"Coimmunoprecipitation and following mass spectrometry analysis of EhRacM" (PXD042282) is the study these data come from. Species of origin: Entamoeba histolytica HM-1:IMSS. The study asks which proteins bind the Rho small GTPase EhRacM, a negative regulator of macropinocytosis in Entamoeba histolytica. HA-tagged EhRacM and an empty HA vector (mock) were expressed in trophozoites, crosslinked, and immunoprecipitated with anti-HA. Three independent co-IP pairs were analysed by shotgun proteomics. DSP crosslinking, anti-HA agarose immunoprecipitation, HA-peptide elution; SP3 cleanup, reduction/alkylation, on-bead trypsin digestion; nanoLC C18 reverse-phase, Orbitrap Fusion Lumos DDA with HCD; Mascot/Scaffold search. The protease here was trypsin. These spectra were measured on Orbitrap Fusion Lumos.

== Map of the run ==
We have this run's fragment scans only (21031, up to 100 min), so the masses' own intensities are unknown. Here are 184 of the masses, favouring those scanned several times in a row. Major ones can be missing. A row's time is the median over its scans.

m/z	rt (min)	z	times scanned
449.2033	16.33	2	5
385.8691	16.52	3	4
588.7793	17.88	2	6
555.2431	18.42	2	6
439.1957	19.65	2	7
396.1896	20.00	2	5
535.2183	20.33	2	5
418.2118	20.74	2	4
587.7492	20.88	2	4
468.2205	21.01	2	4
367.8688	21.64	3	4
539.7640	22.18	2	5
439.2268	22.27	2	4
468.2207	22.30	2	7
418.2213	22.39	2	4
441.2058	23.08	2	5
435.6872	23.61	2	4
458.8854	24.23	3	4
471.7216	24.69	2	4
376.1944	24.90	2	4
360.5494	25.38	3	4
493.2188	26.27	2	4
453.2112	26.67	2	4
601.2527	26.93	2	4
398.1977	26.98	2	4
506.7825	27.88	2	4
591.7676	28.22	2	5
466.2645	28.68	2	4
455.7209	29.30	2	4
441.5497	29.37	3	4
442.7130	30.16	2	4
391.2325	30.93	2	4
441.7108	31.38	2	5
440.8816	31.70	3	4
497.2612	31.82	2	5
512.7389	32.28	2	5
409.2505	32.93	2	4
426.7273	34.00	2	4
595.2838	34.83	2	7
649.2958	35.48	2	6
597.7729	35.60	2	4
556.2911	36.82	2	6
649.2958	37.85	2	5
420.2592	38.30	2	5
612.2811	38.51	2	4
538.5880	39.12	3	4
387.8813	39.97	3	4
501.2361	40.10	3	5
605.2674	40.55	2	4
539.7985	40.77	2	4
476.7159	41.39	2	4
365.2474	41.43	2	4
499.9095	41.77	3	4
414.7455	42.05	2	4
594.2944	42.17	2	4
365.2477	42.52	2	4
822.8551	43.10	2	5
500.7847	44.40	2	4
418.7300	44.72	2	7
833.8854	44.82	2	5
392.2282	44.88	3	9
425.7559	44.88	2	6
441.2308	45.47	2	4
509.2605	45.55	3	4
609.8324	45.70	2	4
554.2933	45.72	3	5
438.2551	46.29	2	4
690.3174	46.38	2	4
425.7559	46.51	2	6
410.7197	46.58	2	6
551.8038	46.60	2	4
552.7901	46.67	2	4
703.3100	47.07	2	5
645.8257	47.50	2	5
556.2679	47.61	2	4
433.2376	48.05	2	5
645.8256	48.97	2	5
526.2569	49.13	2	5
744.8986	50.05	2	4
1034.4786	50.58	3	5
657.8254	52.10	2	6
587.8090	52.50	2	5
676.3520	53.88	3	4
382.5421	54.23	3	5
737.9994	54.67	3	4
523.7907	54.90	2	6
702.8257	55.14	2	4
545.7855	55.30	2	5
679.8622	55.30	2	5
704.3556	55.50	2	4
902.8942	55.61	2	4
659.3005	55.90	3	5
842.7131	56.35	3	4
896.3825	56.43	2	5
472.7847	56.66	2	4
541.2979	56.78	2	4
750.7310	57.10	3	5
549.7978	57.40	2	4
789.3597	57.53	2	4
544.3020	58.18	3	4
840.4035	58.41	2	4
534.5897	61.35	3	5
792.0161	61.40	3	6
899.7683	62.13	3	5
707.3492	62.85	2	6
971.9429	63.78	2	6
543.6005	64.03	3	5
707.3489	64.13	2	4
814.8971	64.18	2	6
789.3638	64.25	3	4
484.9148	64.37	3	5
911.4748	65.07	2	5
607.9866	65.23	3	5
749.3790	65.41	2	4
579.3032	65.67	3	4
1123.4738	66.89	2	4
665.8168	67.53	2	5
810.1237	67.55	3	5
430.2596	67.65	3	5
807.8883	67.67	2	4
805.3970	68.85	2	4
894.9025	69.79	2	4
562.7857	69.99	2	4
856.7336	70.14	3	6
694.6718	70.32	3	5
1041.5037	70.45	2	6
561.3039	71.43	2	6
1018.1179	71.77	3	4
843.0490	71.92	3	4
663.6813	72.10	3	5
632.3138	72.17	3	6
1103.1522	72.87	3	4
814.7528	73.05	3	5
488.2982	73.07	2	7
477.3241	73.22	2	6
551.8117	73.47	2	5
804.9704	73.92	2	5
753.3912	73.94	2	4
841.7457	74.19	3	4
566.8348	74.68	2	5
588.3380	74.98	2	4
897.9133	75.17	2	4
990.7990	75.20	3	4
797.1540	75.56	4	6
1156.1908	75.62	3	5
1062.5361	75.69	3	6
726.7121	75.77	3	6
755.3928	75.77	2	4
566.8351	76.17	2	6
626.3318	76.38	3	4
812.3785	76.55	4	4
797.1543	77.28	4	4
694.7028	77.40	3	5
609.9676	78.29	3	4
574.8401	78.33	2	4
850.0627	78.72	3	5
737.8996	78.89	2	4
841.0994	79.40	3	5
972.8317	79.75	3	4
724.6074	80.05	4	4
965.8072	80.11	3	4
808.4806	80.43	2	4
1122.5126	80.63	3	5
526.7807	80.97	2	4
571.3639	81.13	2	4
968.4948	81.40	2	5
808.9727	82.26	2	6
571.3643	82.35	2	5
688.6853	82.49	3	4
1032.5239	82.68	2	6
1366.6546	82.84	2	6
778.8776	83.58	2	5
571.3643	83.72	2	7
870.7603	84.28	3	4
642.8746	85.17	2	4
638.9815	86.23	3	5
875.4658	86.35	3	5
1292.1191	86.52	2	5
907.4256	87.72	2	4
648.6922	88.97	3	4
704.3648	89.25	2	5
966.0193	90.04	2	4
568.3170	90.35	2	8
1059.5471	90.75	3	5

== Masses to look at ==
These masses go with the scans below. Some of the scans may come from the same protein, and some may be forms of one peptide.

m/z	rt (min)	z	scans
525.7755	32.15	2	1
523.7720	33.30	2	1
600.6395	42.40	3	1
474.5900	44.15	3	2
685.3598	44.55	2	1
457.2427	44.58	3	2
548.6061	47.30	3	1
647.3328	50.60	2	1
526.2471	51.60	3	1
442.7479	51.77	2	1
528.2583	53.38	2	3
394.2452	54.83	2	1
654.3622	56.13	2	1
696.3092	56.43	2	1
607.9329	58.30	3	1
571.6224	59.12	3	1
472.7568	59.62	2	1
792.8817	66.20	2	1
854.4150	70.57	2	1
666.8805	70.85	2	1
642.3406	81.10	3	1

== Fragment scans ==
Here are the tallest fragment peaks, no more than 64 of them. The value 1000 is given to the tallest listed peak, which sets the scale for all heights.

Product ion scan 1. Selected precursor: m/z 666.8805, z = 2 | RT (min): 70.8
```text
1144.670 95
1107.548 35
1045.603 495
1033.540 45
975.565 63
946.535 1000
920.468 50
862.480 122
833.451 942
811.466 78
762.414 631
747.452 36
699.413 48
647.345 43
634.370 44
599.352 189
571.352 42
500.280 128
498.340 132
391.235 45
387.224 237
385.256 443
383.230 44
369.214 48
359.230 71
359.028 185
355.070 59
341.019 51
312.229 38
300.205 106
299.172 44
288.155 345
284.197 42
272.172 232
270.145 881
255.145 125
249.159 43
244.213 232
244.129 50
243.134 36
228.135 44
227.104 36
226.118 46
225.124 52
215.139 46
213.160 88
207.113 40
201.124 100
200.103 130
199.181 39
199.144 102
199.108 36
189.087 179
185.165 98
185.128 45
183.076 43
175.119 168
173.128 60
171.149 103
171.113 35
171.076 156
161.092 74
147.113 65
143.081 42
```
Peptide: STVVLAYVDLPR - very strong
Source protein: TNase-like domain-containing protein (EHI_005150, C4M0A8)
Fragment matches:
m/z 161.09: a2
m/z 171.08: b2-H2O
m/z 171.15: int VV-CO
m/z 173.13: int TV-CO
m/z 175.12: y1
m/z 185.13: int LA
m/z 185.17: int VL-CO
m/z 189.09: b2
m/z 199.14: int VV
m/z 201.12: int TV
m/z 213.16: int VL
m/z 255.15: y2-NH3
m/z 270.15: b3-H2O
m/z 272.17: y2
m/z 284.20: int VLA
m/z 288.16: b3
m/z 312.23: int VVL
m/z 359.23: a4
m/z 369.21: b4-H2O
m/z 385.26: y3
m/z 387.22: b4
m/z 500.28: y4
m/z 599.35: y5
m/z 762.41: y6
m/z 833.45: y7
m/z 946.54: y8
m/z 1045.60: y9
m/z 1144.67: y10
Another precursor seems to contribute: IGNHVLIGPNVQLIAATHPTDPLIR (4+, m/z 665.63): b2 171.11, y4 498.34, b6 634.37, b7 747.45, y7 811.47

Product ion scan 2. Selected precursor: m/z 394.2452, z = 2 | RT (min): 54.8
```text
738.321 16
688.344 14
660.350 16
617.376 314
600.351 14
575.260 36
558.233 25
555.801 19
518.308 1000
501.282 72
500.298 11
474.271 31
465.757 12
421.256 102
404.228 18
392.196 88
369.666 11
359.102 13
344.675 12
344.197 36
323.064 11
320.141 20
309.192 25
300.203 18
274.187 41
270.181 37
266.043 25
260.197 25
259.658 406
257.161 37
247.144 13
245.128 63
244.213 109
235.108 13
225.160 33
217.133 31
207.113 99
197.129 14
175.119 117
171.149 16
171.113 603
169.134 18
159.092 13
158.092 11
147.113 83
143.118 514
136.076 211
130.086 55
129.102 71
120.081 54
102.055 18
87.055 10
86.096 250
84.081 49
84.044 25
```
Peptide: AVVPFVR - very strong
Source protein: TNase-like domain-containing protein (EHI_005150, C4M0A8)
Fragment matches:
m/z 120.08: imm. F
m/z 143.12: a2
m/z 158.09: y1-NH3
m/z 169.13: int VP-CO
m/z 171.11: b2
m/z 175.12: y1
m/z 197.13: int VP
m/z 217.13: int PF-CO
m/z 245.13: int PF
m/z 247.14: int FV
m/z 257.16: y2-NH3
m/z 259.66: y4++
m/z 270.18: b3
m/z 274.19: y2
m/z 309.19: y5++
m/z 344.20: int VPF
m/z 404.23: y3-NH3
m/z 421.26: y3
m/z 500.30: y4-H2O
m/z 501.28: y4-NH3
m/z 518.31: y4
m/z 600.35: y5-NH3
m/z 617.38: y5

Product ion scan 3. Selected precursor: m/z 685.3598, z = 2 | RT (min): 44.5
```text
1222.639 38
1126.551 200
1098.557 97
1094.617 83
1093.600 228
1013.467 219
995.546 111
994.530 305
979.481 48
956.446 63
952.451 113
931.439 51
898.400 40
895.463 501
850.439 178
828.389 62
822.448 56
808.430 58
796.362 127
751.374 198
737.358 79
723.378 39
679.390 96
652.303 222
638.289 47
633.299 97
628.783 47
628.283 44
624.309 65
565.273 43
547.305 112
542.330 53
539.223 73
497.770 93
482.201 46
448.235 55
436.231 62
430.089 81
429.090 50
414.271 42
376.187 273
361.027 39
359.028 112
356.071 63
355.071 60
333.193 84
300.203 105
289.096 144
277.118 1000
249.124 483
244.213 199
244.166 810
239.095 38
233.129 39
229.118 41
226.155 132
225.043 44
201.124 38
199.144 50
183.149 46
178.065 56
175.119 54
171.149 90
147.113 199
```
Peptide: FEVVSEHQGIPK - very strong
Source protein: TNase-like domain-containing protein (EHI_005150, C4M0A8)
Fragment matches:
m/z 147.11: y1
m/z 171.15: int VV-CO
m/z 199.14: int VV
m/z 201.12: int EV-CO
m/z 226.16: y2-H2O
m/z 229.12: int EV
m/z 244.17: y2
m/z 249.12: a2
m/z 277.12: b2
m/z 376.19: b3
m/z 414.27: y4
m/z 436.23: int HQGI
m/z 448.24: y8++
m/z 482.20: int SEHQ
m/z 497.77: y9++
m/z 542.33: y5
m/z 547.31: y10++
m/z 679.39: y6
m/z 808.43: y7
m/z 828.39: b7
m/z 895.46: y8
m/z 956.45: b8
m/z 994.53: y9
m/z 1013.47: b9
m/z 1093.60: y10
m/z 1098.56: a10
m/z 1126.55: b10
m/z 1222.64: y11

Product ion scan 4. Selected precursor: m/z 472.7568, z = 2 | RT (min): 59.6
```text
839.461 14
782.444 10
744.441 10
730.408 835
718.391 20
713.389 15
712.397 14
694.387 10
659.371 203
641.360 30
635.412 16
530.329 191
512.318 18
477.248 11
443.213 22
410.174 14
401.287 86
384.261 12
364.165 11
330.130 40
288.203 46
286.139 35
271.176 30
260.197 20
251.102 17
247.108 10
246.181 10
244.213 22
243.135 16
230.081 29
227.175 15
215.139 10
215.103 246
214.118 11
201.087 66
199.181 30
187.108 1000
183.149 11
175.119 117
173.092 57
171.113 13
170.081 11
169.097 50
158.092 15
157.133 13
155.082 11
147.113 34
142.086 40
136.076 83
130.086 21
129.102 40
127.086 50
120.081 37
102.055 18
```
Peptide: DVAEELLR - very strong
Source protein: TNase-like domain-containing protein (EHI_005150, C4M0A8)
Fragment matches:
m/z 102.06: imm. E
m/z 158.09: y1-NH3
m/z 171.11: int VA
m/z 173.09: int AE-CO
m/z 175.12: y1
m/z 187.11: a2
m/z 199.18: int LL-CO
m/z 201.09: int AE
m/z 215.10: b2
m/z 215.14: int EL-CO
m/z 227.18: int LL
m/z 243.14: int EL
m/z 271.18: y2-NH3
m/z 286.14: b3
m/z 288.20: y2
m/z 330.13: int AEE
m/z 384.26: y3-NH3
m/z 401.29: y3
m/z 443.21: int AEEL
m/z 512.32: y4-H2O
m/z 530.33: y4
m/z 641.36: y5-H2O
m/z 659.37: y5
m/z 712.40: y6-H2O
m/z 713.39: y6-NH3
m/z 730.41: y6

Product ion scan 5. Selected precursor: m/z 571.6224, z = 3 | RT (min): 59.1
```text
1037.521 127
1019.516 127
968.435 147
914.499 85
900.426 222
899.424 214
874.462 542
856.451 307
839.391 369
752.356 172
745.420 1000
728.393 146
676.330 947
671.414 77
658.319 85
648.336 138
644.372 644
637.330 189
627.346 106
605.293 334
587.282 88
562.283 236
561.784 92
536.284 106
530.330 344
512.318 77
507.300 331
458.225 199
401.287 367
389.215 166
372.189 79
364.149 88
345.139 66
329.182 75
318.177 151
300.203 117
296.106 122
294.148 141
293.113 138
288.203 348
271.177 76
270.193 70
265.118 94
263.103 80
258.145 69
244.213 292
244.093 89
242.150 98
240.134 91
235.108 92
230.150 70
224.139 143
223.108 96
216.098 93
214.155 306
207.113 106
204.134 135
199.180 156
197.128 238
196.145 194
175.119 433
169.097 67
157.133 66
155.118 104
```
Peptide: KEEAFAYETNEILR - very strong
Source protein: TNase-like domain-containing protein (EHI_005150, C4M0A8)
Fragment matches:
m/z 175.12: y1
m/z 207.11: int AY-CO
m/z 216.10: int TN
m/z 230.15: a2
m/z 235.11: int AY
m/z 240.13: b2-H2O
m/z 244.09: int NE
m/z 258.15: b2
m/z 265.12: int YE-CO
m/z 270.19: y2-H2O
m/z 271.18: y2-NH3
m/z 288.20: y2
m/z 293.11: int YE
m/z 294.15: b5-H2O++
m/z 345.14: int ETN
m/z 364.15: int AYE
m/z 401.29: y3
m/z 458.23: b4
m/z 512.32: y4-H2O
m/z 530.33: y4
m/z 587.28: b5-H2O
m/z 605.29: b5
m/z 627.35: y5-NH3
m/z 644.37: y5
m/z 648.34: a6
m/z 658.32: b6-H2O
m/z 676.33: b6
m/z 728.39: y6-NH3
m/z 745.42: y6
m/z 839.39: b7
m/z 856.45: y7-H2O
m/z 874.46: y7
m/z 968.44: b8
m/z 1019.52: y8-H2O
m/z 1037.52: y8

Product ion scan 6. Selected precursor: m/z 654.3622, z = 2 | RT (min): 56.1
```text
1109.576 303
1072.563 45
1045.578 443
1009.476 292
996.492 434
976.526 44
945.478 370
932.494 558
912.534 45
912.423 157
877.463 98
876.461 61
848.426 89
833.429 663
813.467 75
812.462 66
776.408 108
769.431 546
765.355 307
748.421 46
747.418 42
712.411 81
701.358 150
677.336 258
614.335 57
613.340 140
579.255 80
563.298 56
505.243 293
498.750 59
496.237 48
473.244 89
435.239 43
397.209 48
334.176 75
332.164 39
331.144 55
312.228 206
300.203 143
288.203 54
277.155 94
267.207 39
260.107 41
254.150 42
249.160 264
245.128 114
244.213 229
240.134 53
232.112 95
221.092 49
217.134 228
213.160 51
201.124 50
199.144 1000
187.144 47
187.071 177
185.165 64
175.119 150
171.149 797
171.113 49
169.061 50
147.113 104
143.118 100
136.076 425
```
Peptide: VVLYGVNQM(+15.99)LR - very strong
Source protein: TNase-like domain-containing protein (EHI_005150, C4M0A8)
Fragment matches:
m/z 136.08: imm. Y
m/z 171.15: a2
m/z 175.12: y1
m/z 185.17: int VL-CO
m/z 199.14: b2
m/z 213.16: int VL
m/z 221.09: int YG
m/z 249.16: int LY-CO
m/z 277.16: int LY
m/z 288.20: y2
m/z 312.23: b3
m/z 334.18: int LYG
m/z 435.24: y3
m/z 498.75: y8++
m/z 563.30: y4
m/z 613.34: y5-CH4SO
m/z 677.34: y5
m/z 712.41: y6-CH4SO
m/z 769.43: y7-CH4SO
m/z 776.41: y6
m/z 833.43: y7
m/z 932.49: y8-CH4SO
m/z 996.49: y8
m/z 1045.58: y9-CH4SO
m/z 1109.58: y9
Another precursor seems to contribute: EGIPFSVQEM(+15.99)R (2+, m/z 654.82): b2 187.07, b4 397.21, y4 579.26, y6 765.36, y7 912.42, y8 1009.48

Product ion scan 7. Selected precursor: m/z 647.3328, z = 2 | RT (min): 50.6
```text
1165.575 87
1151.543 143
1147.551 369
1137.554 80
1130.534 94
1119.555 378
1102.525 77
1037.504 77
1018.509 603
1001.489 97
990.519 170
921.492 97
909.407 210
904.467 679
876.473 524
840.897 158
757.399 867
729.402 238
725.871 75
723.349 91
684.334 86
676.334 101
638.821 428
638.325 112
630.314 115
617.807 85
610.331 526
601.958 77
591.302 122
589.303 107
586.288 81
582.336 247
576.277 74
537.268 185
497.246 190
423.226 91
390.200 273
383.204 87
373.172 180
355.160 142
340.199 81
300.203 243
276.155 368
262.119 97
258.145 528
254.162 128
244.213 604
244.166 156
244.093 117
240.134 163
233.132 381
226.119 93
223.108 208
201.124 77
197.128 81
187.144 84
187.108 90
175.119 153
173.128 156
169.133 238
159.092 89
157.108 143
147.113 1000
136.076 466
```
Peptide: RPENIFFNEK - very strong
Source protein: TNase-like domain-containing protein (EHI_005150, C4M0A8)
Fragment matches:
m/z 147.11: y1
m/z 244.09: int EN
m/z 254.16: b2
m/z 258.15: y2-H2O
m/z 262.12: int FN
m/z 276.16: y2
m/z 373.17: y3-NH3
m/z 383.20: b3
m/z 390.20: y3
m/z 497.25: b4
m/z 537.27: y4
m/z 582.34: a5
m/z 610.33: b5
m/z 638.33: precursor-H2O++
m/z 638.82: precursor-NH3++
m/z 684.33: y5
m/z 729.40: a6
m/z 757.40: b6
m/z 876.47: a7
m/z 904.47: b7
m/z 990.52: a8
m/z 1001.49: b8-NH3
m/z 1018.51: b8
m/z 1119.56: y9-H2O
m/z 1130.53: b9-NH3
m/z 1137.55: y9
m/z 1147.55: b9

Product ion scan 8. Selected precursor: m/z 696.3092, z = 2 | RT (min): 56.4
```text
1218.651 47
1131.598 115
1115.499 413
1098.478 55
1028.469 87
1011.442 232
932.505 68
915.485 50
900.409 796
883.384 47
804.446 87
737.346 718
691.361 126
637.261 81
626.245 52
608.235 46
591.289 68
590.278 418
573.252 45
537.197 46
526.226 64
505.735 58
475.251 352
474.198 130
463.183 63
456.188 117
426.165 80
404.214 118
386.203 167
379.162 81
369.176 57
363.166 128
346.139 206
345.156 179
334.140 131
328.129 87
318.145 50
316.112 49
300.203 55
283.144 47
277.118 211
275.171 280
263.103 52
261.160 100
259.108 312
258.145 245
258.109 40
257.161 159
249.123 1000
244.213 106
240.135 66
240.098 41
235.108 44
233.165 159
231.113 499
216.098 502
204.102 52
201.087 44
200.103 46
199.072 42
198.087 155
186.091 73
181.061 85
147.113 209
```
Peptide: EFSQYFDAEQK - very strong
Source protein: TNase-like domain-containing protein (EHI_005150, C4M0A8)
Fragment matches:
m/z 147.11: y1
m/z 198.09: int SQ-H2O
m/z 201.09: int AE
m/z 216.10: int SQ
m/z 235.11: int FS
m/z 240.10: int EQ-H2O
m/z 249.12: a2
m/z 257.16: y2-H2O
m/z 258.11: int EQ
m/z 258.15: y2-NH3
m/z 259.11: b2-H2O
m/z 263.10: int FD
m/z 275.17: y2
m/z 277.12: b2
m/z 316.11: int DAE
m/z 334.14: int FDA
m/z 345.16: int FSQ-H2O
m/z 346.14: b3-H2O
m/z 363.17: int FSQ
m/z 369.18: y6++
m/z 379.16: int SQY
m/z 386.20: y3-H2O
m/z 404.21: y3
m/z 426.17: int YFD
m/z 463.18: int FDAE
m/z 474.20: b4-H2O
m/z 475.25: y4
m/z 505.74: y8-H2O++
m/z 526.23: int FSQY
m/z 573.25: y5-NH3
m/z 590.28: y5
m/z 637.26: b5-H2O
m/z 737.35: y6
m/z 883.38: y7-NH3
m/z 900.41: y7
m/z 1011.44: y8-NH3
m/z 1028.47: y8
m/z 1098.48: y9-NH3
m/z 1115.50: y9

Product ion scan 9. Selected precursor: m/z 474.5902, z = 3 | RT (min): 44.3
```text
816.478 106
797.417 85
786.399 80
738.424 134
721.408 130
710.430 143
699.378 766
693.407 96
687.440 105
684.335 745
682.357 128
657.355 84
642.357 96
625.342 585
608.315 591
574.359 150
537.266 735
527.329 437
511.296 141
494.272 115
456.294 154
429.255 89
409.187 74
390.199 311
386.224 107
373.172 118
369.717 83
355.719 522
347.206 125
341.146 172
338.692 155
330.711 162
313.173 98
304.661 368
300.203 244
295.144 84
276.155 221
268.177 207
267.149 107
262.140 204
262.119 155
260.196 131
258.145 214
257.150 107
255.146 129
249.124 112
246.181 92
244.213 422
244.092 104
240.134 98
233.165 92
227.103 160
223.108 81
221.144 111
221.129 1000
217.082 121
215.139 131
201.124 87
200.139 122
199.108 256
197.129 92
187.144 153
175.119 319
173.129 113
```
Against scan 7, this peptide measures about 128.10 Da heavier. The peaks in common include that scan's y2, y3, y4 and y5. Moved by the same mass: scan 7's b3 to 511.30 (b4 here), b4 to 625.34 (b5 here), b5 to 738.42 (b6 here).
Peptide: KRPENIFFNEK - very strong
Source protein: TNase-like domain-containing protein (EHI_005150, C4M0A8)
Fragment matches:
m/z 258.15: y2-H2O
m/z 268.18: b2-NH3
m/z 276.16: y2
m/z 304.66: b5-NH3++
m/z 313.17: b5++
m/z 341.15: int PEN
m/z 369.72: b6++
m/z 373.17: y3-NH3
m/z 390.20: y3
m/z 409.19: int FFN
m/z 494.27: b4-NH3
m/z 511.30: b4
m/z 537.27: y4
m/z 608.32: b5-NH3
m/z 625.34: b5
m/z 684.34: y5
m/z 710.43: a6
m/z 738.42: b6
m/z 797.42: y6

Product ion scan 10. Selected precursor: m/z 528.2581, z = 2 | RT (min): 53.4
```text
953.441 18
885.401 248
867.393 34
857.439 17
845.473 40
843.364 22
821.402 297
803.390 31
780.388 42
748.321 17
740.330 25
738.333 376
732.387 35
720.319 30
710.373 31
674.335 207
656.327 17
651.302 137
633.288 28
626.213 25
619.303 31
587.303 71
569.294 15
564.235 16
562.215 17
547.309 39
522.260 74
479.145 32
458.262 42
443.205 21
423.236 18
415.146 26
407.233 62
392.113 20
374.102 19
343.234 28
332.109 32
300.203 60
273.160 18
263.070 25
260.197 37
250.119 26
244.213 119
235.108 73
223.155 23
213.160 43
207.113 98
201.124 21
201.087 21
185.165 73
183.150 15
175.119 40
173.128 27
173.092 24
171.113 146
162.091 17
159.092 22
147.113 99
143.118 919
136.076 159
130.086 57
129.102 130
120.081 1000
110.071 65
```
Peptide: GIFSEDM(+15.99)IK - very strong
Source protein: TNase-like domain-containing protein (EHI_005150, C4M0A8)
Fragment matches:
m/z 120.08: imm. F
m/z 129.10: y1-H2O
m/z 130.09: y1-NH3
m/z 143.12: a2
m/z 147.11: y1
m/z 171.11: b2
m/z 207.11: int FS-CO
m/z 235.11: int FS
m/z 260.20: y2
m/z 263.07: int DM(+15.99)
m/z 332.11: int SED
m/z 343.23: y3-CH4SO
m/z 374.10: int EDM(+15.99)-H2O
m/z 392.11: int EDM(+15.99)
m/z 407.23: y3
m/z 443.21: y7++
m/z 458.26: y4-CH4SO
m/z 479.15: int SEDM(+15.99)
m/z 522.26: y4
m/z 587.30: y5-CH4SO
m/z 633.29: y5-H2O
m/z 651.30: y5
m/z 674.34: y6-CH4SO
m/z 720.32: y6-H2O
m/z 738.33: y6
m/z 821.40: y7-CH4SO
m/z 867.39: y7-H2O
m/z 885.40: y7

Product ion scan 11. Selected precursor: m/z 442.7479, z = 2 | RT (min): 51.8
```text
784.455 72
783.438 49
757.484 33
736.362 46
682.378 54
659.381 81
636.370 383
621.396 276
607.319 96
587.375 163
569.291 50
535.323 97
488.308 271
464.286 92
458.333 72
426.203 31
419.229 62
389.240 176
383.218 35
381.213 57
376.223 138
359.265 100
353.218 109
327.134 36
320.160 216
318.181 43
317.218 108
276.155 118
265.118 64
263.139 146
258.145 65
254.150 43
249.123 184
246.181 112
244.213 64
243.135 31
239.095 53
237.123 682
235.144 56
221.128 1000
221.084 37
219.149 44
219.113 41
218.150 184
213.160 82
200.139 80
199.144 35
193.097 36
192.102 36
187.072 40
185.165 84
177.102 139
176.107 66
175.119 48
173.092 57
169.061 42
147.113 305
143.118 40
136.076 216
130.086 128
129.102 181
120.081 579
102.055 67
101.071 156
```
Peptide: TFTAFVAK - very strong
Source protein: TNase-like domain-containing protein (EHI_005150, C4M0A8)
Fragment matches:
m/z 120.08: imm. F
m/z 129.10: y1-H2O
m/z 130.09: y1-NH3
m/z 147.11: y1
m/z 200.14: y2-H2O
m/z 218.15: y2
m/z 221.13: a2
m/z 249.12: b2
m/z 317.22: y3
m/z 318.18: int AFV
m/z 320.16: int FTA
m/z 383.22: y7-H2O++
m/z 419.23: int TAFV
m/z 464.29: y4
m/z 535.32: y5
m/z 636.37: y6
m/z 783.44: y7
Another precursor seems to contribute: TYYVLVK (2+, m/z 443.26): y2 246.18, b2 265.12, y3 359.27, y4 458.33, y5 621.40, y6 784.46

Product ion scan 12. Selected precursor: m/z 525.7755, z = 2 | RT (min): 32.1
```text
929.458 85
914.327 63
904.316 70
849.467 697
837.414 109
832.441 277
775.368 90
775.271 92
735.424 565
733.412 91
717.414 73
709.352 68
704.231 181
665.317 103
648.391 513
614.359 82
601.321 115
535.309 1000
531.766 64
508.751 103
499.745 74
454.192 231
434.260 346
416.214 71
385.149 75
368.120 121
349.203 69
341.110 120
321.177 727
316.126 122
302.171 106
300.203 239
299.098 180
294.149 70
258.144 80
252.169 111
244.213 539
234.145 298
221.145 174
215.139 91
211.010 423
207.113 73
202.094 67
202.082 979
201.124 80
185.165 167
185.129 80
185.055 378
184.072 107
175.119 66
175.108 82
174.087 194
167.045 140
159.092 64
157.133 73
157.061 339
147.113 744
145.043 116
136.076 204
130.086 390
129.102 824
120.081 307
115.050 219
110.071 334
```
Peptide: SNNSLTLSSK - very strong
Source protein: TNase-like domain-containing protein (EHI_005150, C4M0A8)
Fragment matches:
m/z 129.10: y1-H2O
m/z 130.09: y1-NH3
m/z 147.11: y1
m/z 174.09: a2
m/z 184.07: b2-H2O
m/z 185.06: b2-NH3
m/z 201.12: int SL
m/z 202.08: b2
m/z 215.14: int LT
m/z 234.15: y2
m/z 299.10: b3-NH3
m/z 302.17: int SLT
m/z 316.13: b3
m/z 321.18: y3
m/z 385.15: b4-H2O
m/z 416.21: int NSLT
m/z 434.26: y4
m/z 535.31: y5
m/z 648.39: y6
m/z 717.41: y7-H2O
m/z 735.42: y7
m/z 832.44: y8-NH3
m/z 849.47: y8

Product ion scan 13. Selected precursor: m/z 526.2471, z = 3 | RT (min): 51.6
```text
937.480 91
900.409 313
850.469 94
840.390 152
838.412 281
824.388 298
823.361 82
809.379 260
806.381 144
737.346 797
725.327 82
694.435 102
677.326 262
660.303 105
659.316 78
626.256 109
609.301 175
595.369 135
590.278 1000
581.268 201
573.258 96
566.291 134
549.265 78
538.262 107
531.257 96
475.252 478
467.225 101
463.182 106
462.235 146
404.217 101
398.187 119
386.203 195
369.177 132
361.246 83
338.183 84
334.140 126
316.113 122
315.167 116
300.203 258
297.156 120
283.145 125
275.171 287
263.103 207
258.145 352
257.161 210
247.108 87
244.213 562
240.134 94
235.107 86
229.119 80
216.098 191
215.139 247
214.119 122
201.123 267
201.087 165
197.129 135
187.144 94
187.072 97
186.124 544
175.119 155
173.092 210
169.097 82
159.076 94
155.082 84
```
Relative to scan 8, the neutral mass is about 185.12 Da heavier. Shared peaks include that scan's y2, y3, y4, y5, y6, y6++ and y7. Moved by the same mass: that scan's b2 to 462.24 (b4 here).
Peptide: GKEFSQYFDAEQK - very strong
Source protein: TNase-like domain-containing protein (EHI_005150, C4M0A8)
Fragment matches:
m/z 159.08: int DA-CO
m/z 169.10: b2-NH3
m/z 173.09: int AE-CO
m/z 186.12: b2
m/z 187.07: int DA
m/z 201.09: int AE
m/z 216.10: int SQ
m/z 235.11: int FS
m/z 257.16: y2-H2O
m/z 258.15: y2-NH3
m/z 263.10: int FD
m/z 275.17: y2
m/z 297.16: b3-H2O
m/z 315.17: b3
m/z 316.11: int DAE
m/z 334.14: int FDA
m/z 369.18: y6++
m/z 386.20: y3-H2O
m/z 404.22: y3
m/z 462.24: b4
m/z 463.18: int FDAE
m/z 475.25: y4
m/z 531.26: b5-H2O
m/z 549.27: b5
m/z 590.28: y5
m/z 659.32: b6-H2O
m/z 660.30: b6-NH3
m/z 677.33: b6
m/z 737.35: y6
m/z 823.36: b7-NH3
m/z 840.39: b7
m/z 900.41: y7

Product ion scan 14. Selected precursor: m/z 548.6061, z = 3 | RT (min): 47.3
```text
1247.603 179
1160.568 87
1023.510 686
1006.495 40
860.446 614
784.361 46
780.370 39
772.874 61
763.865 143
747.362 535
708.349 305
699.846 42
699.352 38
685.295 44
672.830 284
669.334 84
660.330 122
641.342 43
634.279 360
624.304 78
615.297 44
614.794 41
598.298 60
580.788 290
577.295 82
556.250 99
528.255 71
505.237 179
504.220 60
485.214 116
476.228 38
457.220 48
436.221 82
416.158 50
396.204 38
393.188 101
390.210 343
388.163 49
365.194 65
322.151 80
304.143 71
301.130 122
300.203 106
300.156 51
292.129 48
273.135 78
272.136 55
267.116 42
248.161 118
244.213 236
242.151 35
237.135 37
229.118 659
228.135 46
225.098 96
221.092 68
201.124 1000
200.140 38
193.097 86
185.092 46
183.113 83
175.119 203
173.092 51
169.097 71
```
Peptide: VEAPSHYIIEDTNR - very strong
Source protein: TNase-like domain-containing protein (EHI_005150, C4M0A8)
Fragment matches:
m/z 169.10: int AP
m/z 175.12: y1
m/z 185.09: int PS
m/z 201.12: a2
m/z 225.10: int SH
m/z 229.12: b2
m/z 272.14: y2-NH3
m/z 273.14: int HY-CO
m/z 300.16: b3
m/z 301.13: int HY
m/z 304.14: int PSH-H2O
m/z 322.15: int PSH
m/z 388.16: int SHY
m/z 390.21: y3
m/z 393.19: int APSH
m/z 485.21: int PSHY
m/z 505.24: y4
m/z 580.79: y9++
m/z 598.30: int PSHYI
m/z 615.30: y10-H2O++
m/z 624.30: y10++
m/z 634.28: y5
m/z 672.83: y11++
m/z 708.35: y12++
m/z 747.36: y6
m/z 763.87: y13-H2O++
m/z 772.87: y13++
m/z 784.36: b7
m/z 860.45: y7
m/z 1023.51: y8
m/z 1160.57: y9
m/z 1247.60: y10

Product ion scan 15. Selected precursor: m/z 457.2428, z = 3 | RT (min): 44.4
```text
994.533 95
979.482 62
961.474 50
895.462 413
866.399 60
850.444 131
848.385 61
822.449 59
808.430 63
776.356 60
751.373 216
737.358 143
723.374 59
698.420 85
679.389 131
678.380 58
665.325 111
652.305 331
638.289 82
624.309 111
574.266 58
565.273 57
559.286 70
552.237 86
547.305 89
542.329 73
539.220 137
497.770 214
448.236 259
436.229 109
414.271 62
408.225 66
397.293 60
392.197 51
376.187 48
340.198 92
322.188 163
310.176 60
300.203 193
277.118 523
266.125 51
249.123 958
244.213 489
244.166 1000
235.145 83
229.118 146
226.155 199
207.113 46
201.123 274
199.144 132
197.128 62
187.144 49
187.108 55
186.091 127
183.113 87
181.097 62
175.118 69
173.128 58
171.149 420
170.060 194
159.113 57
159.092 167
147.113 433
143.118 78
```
Same neutral mass as scan 3, at another charge and at about the same time. Recurring here: scan 3's y5, y6, y7, y8, y8++, y9, y9++ and y10++.
Peptide: FEVVSEHQGIPK - very strong
Source protein: TNase-like domain-containing protein (EHI_005150, C4M0A8)
Fragment matches:
m/z 147.11: y1
m/z 159.11: int VS-CO
m/z 171.15: int VV-CO
m/z 187.11: int VS
m/z 199.14: int VV
m/z 201.12: int EV-CO
m/z 226.16: y2-H2O
m/z 229.12: int EV
m/z 244.17: y2
m/z 249.12: a2
m/z 266.13: int HQ
m/z 277.12: b2
m/z 340.20: y6++
m/z 376.19: b3
m/z 414.27: y4
m/z 436.23: int HQGI
m/z 448.24: y8++
m/z 497.77: y9++
m/z 542.33: y5
m/z 547.31: y10++
m/z 679.39: y6
m/z 808.43: y7
m/z 895.46: y8
m/z 994.53: y9

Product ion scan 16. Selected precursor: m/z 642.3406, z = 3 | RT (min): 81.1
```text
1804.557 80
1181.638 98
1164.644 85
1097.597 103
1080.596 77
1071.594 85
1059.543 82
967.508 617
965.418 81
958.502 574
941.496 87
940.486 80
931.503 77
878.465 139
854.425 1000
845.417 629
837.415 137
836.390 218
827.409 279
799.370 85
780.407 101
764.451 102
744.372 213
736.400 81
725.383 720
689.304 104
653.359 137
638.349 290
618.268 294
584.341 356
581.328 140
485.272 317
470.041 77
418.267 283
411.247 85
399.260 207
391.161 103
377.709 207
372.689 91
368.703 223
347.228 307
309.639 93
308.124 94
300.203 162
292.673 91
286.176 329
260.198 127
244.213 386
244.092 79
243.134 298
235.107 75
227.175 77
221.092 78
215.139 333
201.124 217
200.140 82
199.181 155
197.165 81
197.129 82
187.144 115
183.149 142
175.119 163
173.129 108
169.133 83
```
Peptide: KENIVC(+57.02)TLIESGYASLK - very strong
Source protein: TNase-like domain-containing protein (EHI_005150, C4M0A8)
Fragment matches:
m/z 187.14: int TL-CO
m/z 197.13: int TL-H2O
m/z 199.18: int LI-CO
m/z 201.12: y4-NH3++
m/z 215.14: int TL
m/z 221.09: int GY
m/z 227.18: int LI
m/z 235.11: int YA
m/z 243.13: int IE
m/z 244.09: int EN
m/z 260.20: y2
m/z 292.67: b5++
m/z 308.12: int SGY
m/z 347.23: y3
m/z 372.69: b6++
m/z 418.27: y4
m/z 485.27: b4
m/z 581.33: y5
m/z 584.34: b5
m/z 638.35: y6
m/z 725.38: y7
m/z 744.37: b6
m/z 827.41: b7-H2O
m/z 845.42: b7
m/z 854.43: y8
m/z 940.49: b8-H2O
m/z 941.50: b8-H2O M+1
m/z 958.50: b8
m/z 967.51: y9
m/z 1071.59: b9
m/z 1080.60: y10
m/z 1181.64: y11

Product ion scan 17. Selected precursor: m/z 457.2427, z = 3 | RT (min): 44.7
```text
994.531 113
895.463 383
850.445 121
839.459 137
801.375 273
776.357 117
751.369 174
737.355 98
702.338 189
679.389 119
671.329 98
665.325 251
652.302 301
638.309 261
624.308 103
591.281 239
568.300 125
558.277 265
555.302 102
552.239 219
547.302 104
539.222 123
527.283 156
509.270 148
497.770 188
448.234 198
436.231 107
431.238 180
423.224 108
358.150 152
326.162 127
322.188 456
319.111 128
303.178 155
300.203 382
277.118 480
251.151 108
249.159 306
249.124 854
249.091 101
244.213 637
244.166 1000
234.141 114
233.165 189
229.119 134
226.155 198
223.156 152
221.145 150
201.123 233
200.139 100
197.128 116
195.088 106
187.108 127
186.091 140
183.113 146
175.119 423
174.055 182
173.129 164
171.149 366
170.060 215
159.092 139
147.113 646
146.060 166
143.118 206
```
Same precursor as scan 15 and at about the same time. Shared peaks include that scan's y1, y2, y6, y8, y8++, y9, y9++ and y10++.
Peptide: FEVVSEHQGIPK - very strong
Source protein: TNase-like domain-containing protein (EHI_005150, C4M0A8)
Fragment matches:
m/z 147.11: y1
m/z 226.16: y2-H2O
m/z 244.17: y2
m/z 249.12: a2
m/z 277.12: b2
m/z 436.23: int HQGI
m/z 448.23: y8++
m/z 497.77: y9++
m/z 547.30: y10++
m/z 679.39: y6
m/z 895.46: y8
m/z 994.53: y9

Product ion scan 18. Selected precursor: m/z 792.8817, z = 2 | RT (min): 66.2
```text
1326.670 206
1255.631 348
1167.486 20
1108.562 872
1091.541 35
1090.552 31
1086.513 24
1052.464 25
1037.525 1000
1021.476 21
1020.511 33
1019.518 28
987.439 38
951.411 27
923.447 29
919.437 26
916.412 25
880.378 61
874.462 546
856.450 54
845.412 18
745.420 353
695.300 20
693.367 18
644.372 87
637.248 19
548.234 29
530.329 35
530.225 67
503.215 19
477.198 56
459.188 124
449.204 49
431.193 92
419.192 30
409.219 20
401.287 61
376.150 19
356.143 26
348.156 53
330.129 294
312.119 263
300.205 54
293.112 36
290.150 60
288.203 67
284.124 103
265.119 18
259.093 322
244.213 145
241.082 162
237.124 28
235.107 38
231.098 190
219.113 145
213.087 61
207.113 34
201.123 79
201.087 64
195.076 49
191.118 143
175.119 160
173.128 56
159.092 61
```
Relative to scan 5, the neutral mass is about 128.10 Da lighter. Shared peaks include that scan's y1, y2, y3, y4, y5, y6, y7 and y8. Shifted by that mass: that scan's b4 to 330.13 (b3 here), b5 to 477.20 (b4 here), b6 to 548.23 (b5 here).
Peptide: EEAFAYETNEILR - very strong
Source protein: TNase-like domain-containing protein (EHI_005150, C4M0A8)
Fragment matches:
m/z 175.12: y1
m/z 191.12: int AF-CO
m/z 201.09: int EA
m/z 207.11: int AY-CO
m/z 219.11: int AF
m/z 231.10: a2
m/z 235.11: int AY
m/z 241.08: b2-H2O
m/z 259.09: b2
m/z 265.12: int YE-CO
m/z 288.20: y2
m/z 290.15: int AFA
m/z 293.11: int YE
m/z 312.12: b3-H2O
m/z 330.13: b3
m/z 348.16: int EAF
m/z 401.29: y3
m/z 419.19: int EAFA
m/z 449.20: a4
m/z 459.19: b4-H2O
m/z 477.20: b4
m/z 530.23: b5-H2O
m/z 530.33: y4
m/z 548.23: b5
m/z 644.37: y5
m/z 745.42: y6
m/z 856.45: y7-H2O
m/z 874.46: y7
m/z 1019.52: y8-H2O
m/z 1037.53: y8
m/z 1090.55: y9-H2O
m/z 1091.54: y9-NH3
m/z 1108.56: y9
m/z 1255.63: y10
m/z 1326.67: y11

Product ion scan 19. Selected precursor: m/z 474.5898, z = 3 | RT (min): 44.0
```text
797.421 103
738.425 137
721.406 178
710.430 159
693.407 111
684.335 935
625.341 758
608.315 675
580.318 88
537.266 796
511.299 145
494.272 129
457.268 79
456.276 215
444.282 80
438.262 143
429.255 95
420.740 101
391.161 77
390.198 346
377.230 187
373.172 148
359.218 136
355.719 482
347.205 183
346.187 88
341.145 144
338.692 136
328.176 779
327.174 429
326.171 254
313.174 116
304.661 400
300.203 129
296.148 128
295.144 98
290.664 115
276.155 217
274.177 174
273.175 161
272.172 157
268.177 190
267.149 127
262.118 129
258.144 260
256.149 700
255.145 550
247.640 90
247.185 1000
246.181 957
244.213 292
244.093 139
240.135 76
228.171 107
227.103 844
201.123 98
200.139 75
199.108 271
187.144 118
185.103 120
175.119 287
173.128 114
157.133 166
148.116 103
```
The same precursor as scan 9 and at about the same time. The peaks in common include that scan's b5, b5++, b6, y2, y3, y4, y5 and y6.
Peptide: KRPENIFFNEK - very strong
Source protein: TNase-like domain-containing protein (EHI_005150, C4M0A8)
Fragment matches:
m/z 247.64: b4-NH3++
m/z 258.14: y2-H2O
m/z 268.18: b2-NH3
m/z 276.16: y2
m/z 304.66: b5-NH3++
m/z 313.17: b5++
m/z 341.15: int PEN
m/z 373.17: y3-NH3
m/z 390.20: y3
m/z 391.16: int FNE
m/z 494.27: b4-NH3
m/z 511.30: b4
m/z 537.27: y4
m/z 608.32: b5-NH3
m/z 625.34: b5
m/z 684.34: y5
m/z 710.43: a6
m/z 738.43: b6
m/z 797.42: y6

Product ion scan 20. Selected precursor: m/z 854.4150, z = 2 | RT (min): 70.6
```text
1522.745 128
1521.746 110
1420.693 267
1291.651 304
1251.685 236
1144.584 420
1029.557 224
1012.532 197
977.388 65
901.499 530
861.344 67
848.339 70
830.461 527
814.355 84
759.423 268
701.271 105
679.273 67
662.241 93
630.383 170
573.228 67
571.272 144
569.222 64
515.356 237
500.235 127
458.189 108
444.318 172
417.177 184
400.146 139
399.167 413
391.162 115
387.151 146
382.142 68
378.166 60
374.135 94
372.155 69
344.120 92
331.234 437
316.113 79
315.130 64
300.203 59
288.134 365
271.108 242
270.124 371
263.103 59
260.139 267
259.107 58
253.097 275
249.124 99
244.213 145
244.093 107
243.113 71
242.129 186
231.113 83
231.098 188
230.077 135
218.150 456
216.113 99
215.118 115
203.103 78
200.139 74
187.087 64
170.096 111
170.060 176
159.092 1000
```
Peptide: WTEFDQAAEDAIIAK - very strong
Source protein: TNase-like domain-containing protein (EHI_005150, C4M0A8)
Fragment matches:
m/z 159.09: imm. W
m/z 200.14: y2-H2O
m/z 203.10: int TE-CO
m/z 218.15: y2
m/z 231.10: int TE
m/z 244.09: int DQ
m/z 260.14: a2
m/z 263.10: int FD
m/z 270.12: b2-H2O
m/z 288.13: b2
m/z 315.13: int DQA
m/z 316.11: int AED
m/z 331.23: y3
m/z 378.17: int TEF
m/z 387.15: int AAED
m/z 391.16: int FDQ
m/z 399.17: b3-H2O
m/z 417.18: b3
m/z 444.32: y4
m/z 515.36: y5
m/z 630.38: y6
m/z 679.27: b5
m/z 759.42: y7
m/z 830.46: y8
m/z 861.34: b7-NH3
m/z 901.50: y9
m/z 1012.53: y10-NH3
m/z 1029.56: y10
m/z 1144.58: y11
m/z 1291.65: y12
m/z 1420.69: y13
m/z 1521.75: y14
m/z 1522.75: y14 M+1

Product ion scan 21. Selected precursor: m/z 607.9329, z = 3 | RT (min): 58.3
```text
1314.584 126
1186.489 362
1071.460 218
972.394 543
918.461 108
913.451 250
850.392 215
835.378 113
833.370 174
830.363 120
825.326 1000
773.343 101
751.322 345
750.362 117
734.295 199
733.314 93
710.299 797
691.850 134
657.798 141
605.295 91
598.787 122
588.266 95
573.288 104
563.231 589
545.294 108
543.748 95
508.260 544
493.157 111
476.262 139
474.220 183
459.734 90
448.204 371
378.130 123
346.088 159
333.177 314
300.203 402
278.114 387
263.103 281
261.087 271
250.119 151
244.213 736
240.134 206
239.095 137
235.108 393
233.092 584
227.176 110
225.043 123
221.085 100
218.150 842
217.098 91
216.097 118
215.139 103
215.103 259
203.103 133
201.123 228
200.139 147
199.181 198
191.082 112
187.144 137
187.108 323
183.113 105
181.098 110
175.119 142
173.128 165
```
Peptide: YNTEKDVFDFDDDAK - very strong
Source protein: TNase-like domain-containing protein (EHI_005150, C4M0A8)
Fragment matches:
m/z 187.11: int DV-CO
m/z 200.14: y2-H2O
m/z 201.12: y2-NH3
m/z 215.10: int DV
m/z 216.10: int NT
m/z 218.15: y2
m/z 235.11: int FD-CO
m/z 250.12: a2
m/z 261.09: b2-NH3
m/z 263.10: int FD
m/z 278.11: b2
m/z 333.18: y3
m/z 346.09: int DDD
m/z 378.13: int DFD
m/z 448.20: y4
m/z 474.22: int TEKD
m/z 493.16: int DFDD
m/z 563.23: y5
m/z 657.80: y11++
m/z 710.30: y6
m/z 733.31: b6-H2O
m/z 734.30: b6-NH3
m/z 751.32: b6
m/z 825.33: y7
m/z 833.37: b7-NH3
m/z 850.39: b7
m/z 972.39: y8
m/z 1071.46: y9
m/z 1186.49: y10
m/z 1314.58: y11

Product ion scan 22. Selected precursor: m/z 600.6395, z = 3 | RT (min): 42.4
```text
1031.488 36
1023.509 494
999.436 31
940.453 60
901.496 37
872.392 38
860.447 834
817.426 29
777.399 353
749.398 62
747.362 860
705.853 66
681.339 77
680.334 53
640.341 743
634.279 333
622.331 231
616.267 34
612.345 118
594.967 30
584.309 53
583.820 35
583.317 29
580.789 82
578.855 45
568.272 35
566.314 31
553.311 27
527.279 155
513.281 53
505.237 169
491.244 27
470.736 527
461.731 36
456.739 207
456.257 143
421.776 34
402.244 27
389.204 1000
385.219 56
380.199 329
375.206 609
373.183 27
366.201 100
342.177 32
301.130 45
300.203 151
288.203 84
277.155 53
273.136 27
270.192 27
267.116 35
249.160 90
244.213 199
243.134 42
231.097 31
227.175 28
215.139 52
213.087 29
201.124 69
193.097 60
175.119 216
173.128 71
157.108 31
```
Against scan 14, the neutral mass is about 156.10 Da heavier. Recurring here: that scan's y1, y4, y5, y6, y7, y8 and y9++. Moved by the same mass: that scan's b2 to 385.22 (b3 here), b3 to 456.26 (b4 here).
Peptide: RVEAPSHYIIEDTNR - very strong
Source protein: TNase-like domain-containing protein (EHI_005150, C4M0A8)
Fragment matches:
m/z 157.11: y1-H2O
m/z 175.12: y1
m/z 215.14: int IE-CO
m/z 227.18: int II
m/z 243.13: int IE
m/z 273.14: int HY-CO
m/z 277.16: b5++
m/z 301.13: int HY
m/z 373.18: y3-NH3
m/z 380.20: b7-H2O++
m/z 385.22: b3
m/z 389.20: b7++
m/z 456.26: b4
m/z 461.73: b8-H2O++
m/z 470.74: b8++
m/z 505.24: y4
m/z 527.28: b9++
m/z 553.31: b5
m/z 580.79: y9++
m/z 583.82: b10++
m/z 594.97: precursor-NH3+++
m/z 612.35: a6
m/z 616.27: y5-H2O
m/z 622.33: b6-H2O
m/z 634.28: y5
m/z 640.34: b6
m/z 705.85: b12++
m/z 747.36: y6
m/z 777.40: b7
m/z 860.45: y7
m/z 1023.51: y8

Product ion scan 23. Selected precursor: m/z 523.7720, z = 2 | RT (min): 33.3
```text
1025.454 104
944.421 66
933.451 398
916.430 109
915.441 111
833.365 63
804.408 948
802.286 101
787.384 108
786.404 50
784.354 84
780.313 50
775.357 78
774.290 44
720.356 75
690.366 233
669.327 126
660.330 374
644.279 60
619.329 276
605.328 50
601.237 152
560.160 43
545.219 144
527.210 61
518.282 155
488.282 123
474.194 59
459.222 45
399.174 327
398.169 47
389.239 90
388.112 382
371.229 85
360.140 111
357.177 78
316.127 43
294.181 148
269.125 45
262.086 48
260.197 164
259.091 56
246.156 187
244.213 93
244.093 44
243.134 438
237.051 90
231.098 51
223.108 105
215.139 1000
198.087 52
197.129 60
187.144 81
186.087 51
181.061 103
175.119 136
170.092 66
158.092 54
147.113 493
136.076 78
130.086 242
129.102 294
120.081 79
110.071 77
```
Peptide: LENATEEIK - very strong
Source protein: TNase-like domain-containing protein (EHI_005150, C4M0A8)
Fragment matches:
m/z 129.10: y1-H2O
m/z 130.09: y1-NH3
m/z 147.11: y1
m/z 158.09: int NA-CO
m/z 186.09: int NA
m/z 215.14: a2
m/z 231.10: int TE
m/z 243.13: b2
m/z 244.09: int EN
m/z 259.09: int EE
m/z 260.20: y2
m/z 357.18: b3
m/z 360.14: int TEE
m/z 371.23: y3-H2O
m/z 389.24: y3
m/z 518.28: y4
m/z 619.33: y5
m/z 690.37: y6
m/z 786.40: y7-H2O
m/z 787.38: y7-NH3
m/z 804.41: y7
m/z 915.44: y8-H2O
m/z 916.43: y8-NH3
m/z 933.45: y8

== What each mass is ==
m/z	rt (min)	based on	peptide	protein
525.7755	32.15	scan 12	SNNSLTLSSK	TNase-like domain-containing protein (C4M0A8)
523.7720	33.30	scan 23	LENATEEIK	TNase-like domain-containing protein (C4M0A8)
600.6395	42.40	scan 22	RVEAPSHYIIEDTNR	TNase-like domain-containing protein (C4M0A8)
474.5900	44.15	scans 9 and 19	KRPENIFFNEK	TNase-like domain-containing protein (C4M0A8)
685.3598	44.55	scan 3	FEVVSEHQGIPK	TNase-like domain-containing protein (C4M0A8)
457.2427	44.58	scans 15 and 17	FEVVSEHQGIPK	TNase-like domain-containing protein (C4M0A8)
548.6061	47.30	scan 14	VEAPSHYIIEDTNR	TNase-like domain-containing protein (C4M0A8)
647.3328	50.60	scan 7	RPENIFFNEK	TNase-like domain-containing protein (C4M0A8)
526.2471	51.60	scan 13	GKEFSQYFDAEQK	TNase-like domain-containing protein (C4M0A8)
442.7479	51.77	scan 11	TFTAFVAK	TNase-like domain-containing protein (C4M0A8)
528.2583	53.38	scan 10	GIFSEDM(+15.99)IK	TNase-like domain-containing protein (C4M0A8)
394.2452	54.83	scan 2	AVVPFVR	TNase-like domain-containing protein (C4M0A8)
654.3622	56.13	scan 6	VVLYGVNQM(+15.99)LR	TNase-like domain-containing protein (C4M0A8)
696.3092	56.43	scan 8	EFSQYFDAEQK	TNase-like domain-containing protein (C4M0A8)
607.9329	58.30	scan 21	YNTEKDVFDFDDDAK	TNase-like domain-containing protein (C4M0A8)
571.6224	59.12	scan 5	KEEAFAYETNEILR	TNase-like domain-containing protein (C4M0A8)
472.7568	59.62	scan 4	DVAEELLR	TNase-like domain-containing protein (C4M0A8)
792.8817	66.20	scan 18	EEAFAYETNEILR	TNase-like domain-containing protein (C4M0A8)
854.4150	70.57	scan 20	WTEFDQAAEDAIIAK	TNase-like domain-containing protein (C4M0A8)
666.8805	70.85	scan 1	STVVLAYVDLPR	TNase-like domain-containing protein (C4M0A8)
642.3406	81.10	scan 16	KENIVC(+57.02)TLIESGYASLK	TNase-like domain-containing protein (C4M0A8)

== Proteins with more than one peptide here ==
- Scans 1, 2, 3, 4, 5, 6, 7, 8, 9, 10, 11, 12, 13, 14, 15, 16, 17, 18, 19, 20, 21, 22 and 23: 20 peptides of TNase-like domain-containing protein (EHI_005150, C4M0A8). These scans cover residues 29-36, 39-48, 54-65, 72-85, 96-131, 136-148, 155-163, 167-177, 193-207, 212-237, 274-281, 290-298 and 316-330 of its 861 residues.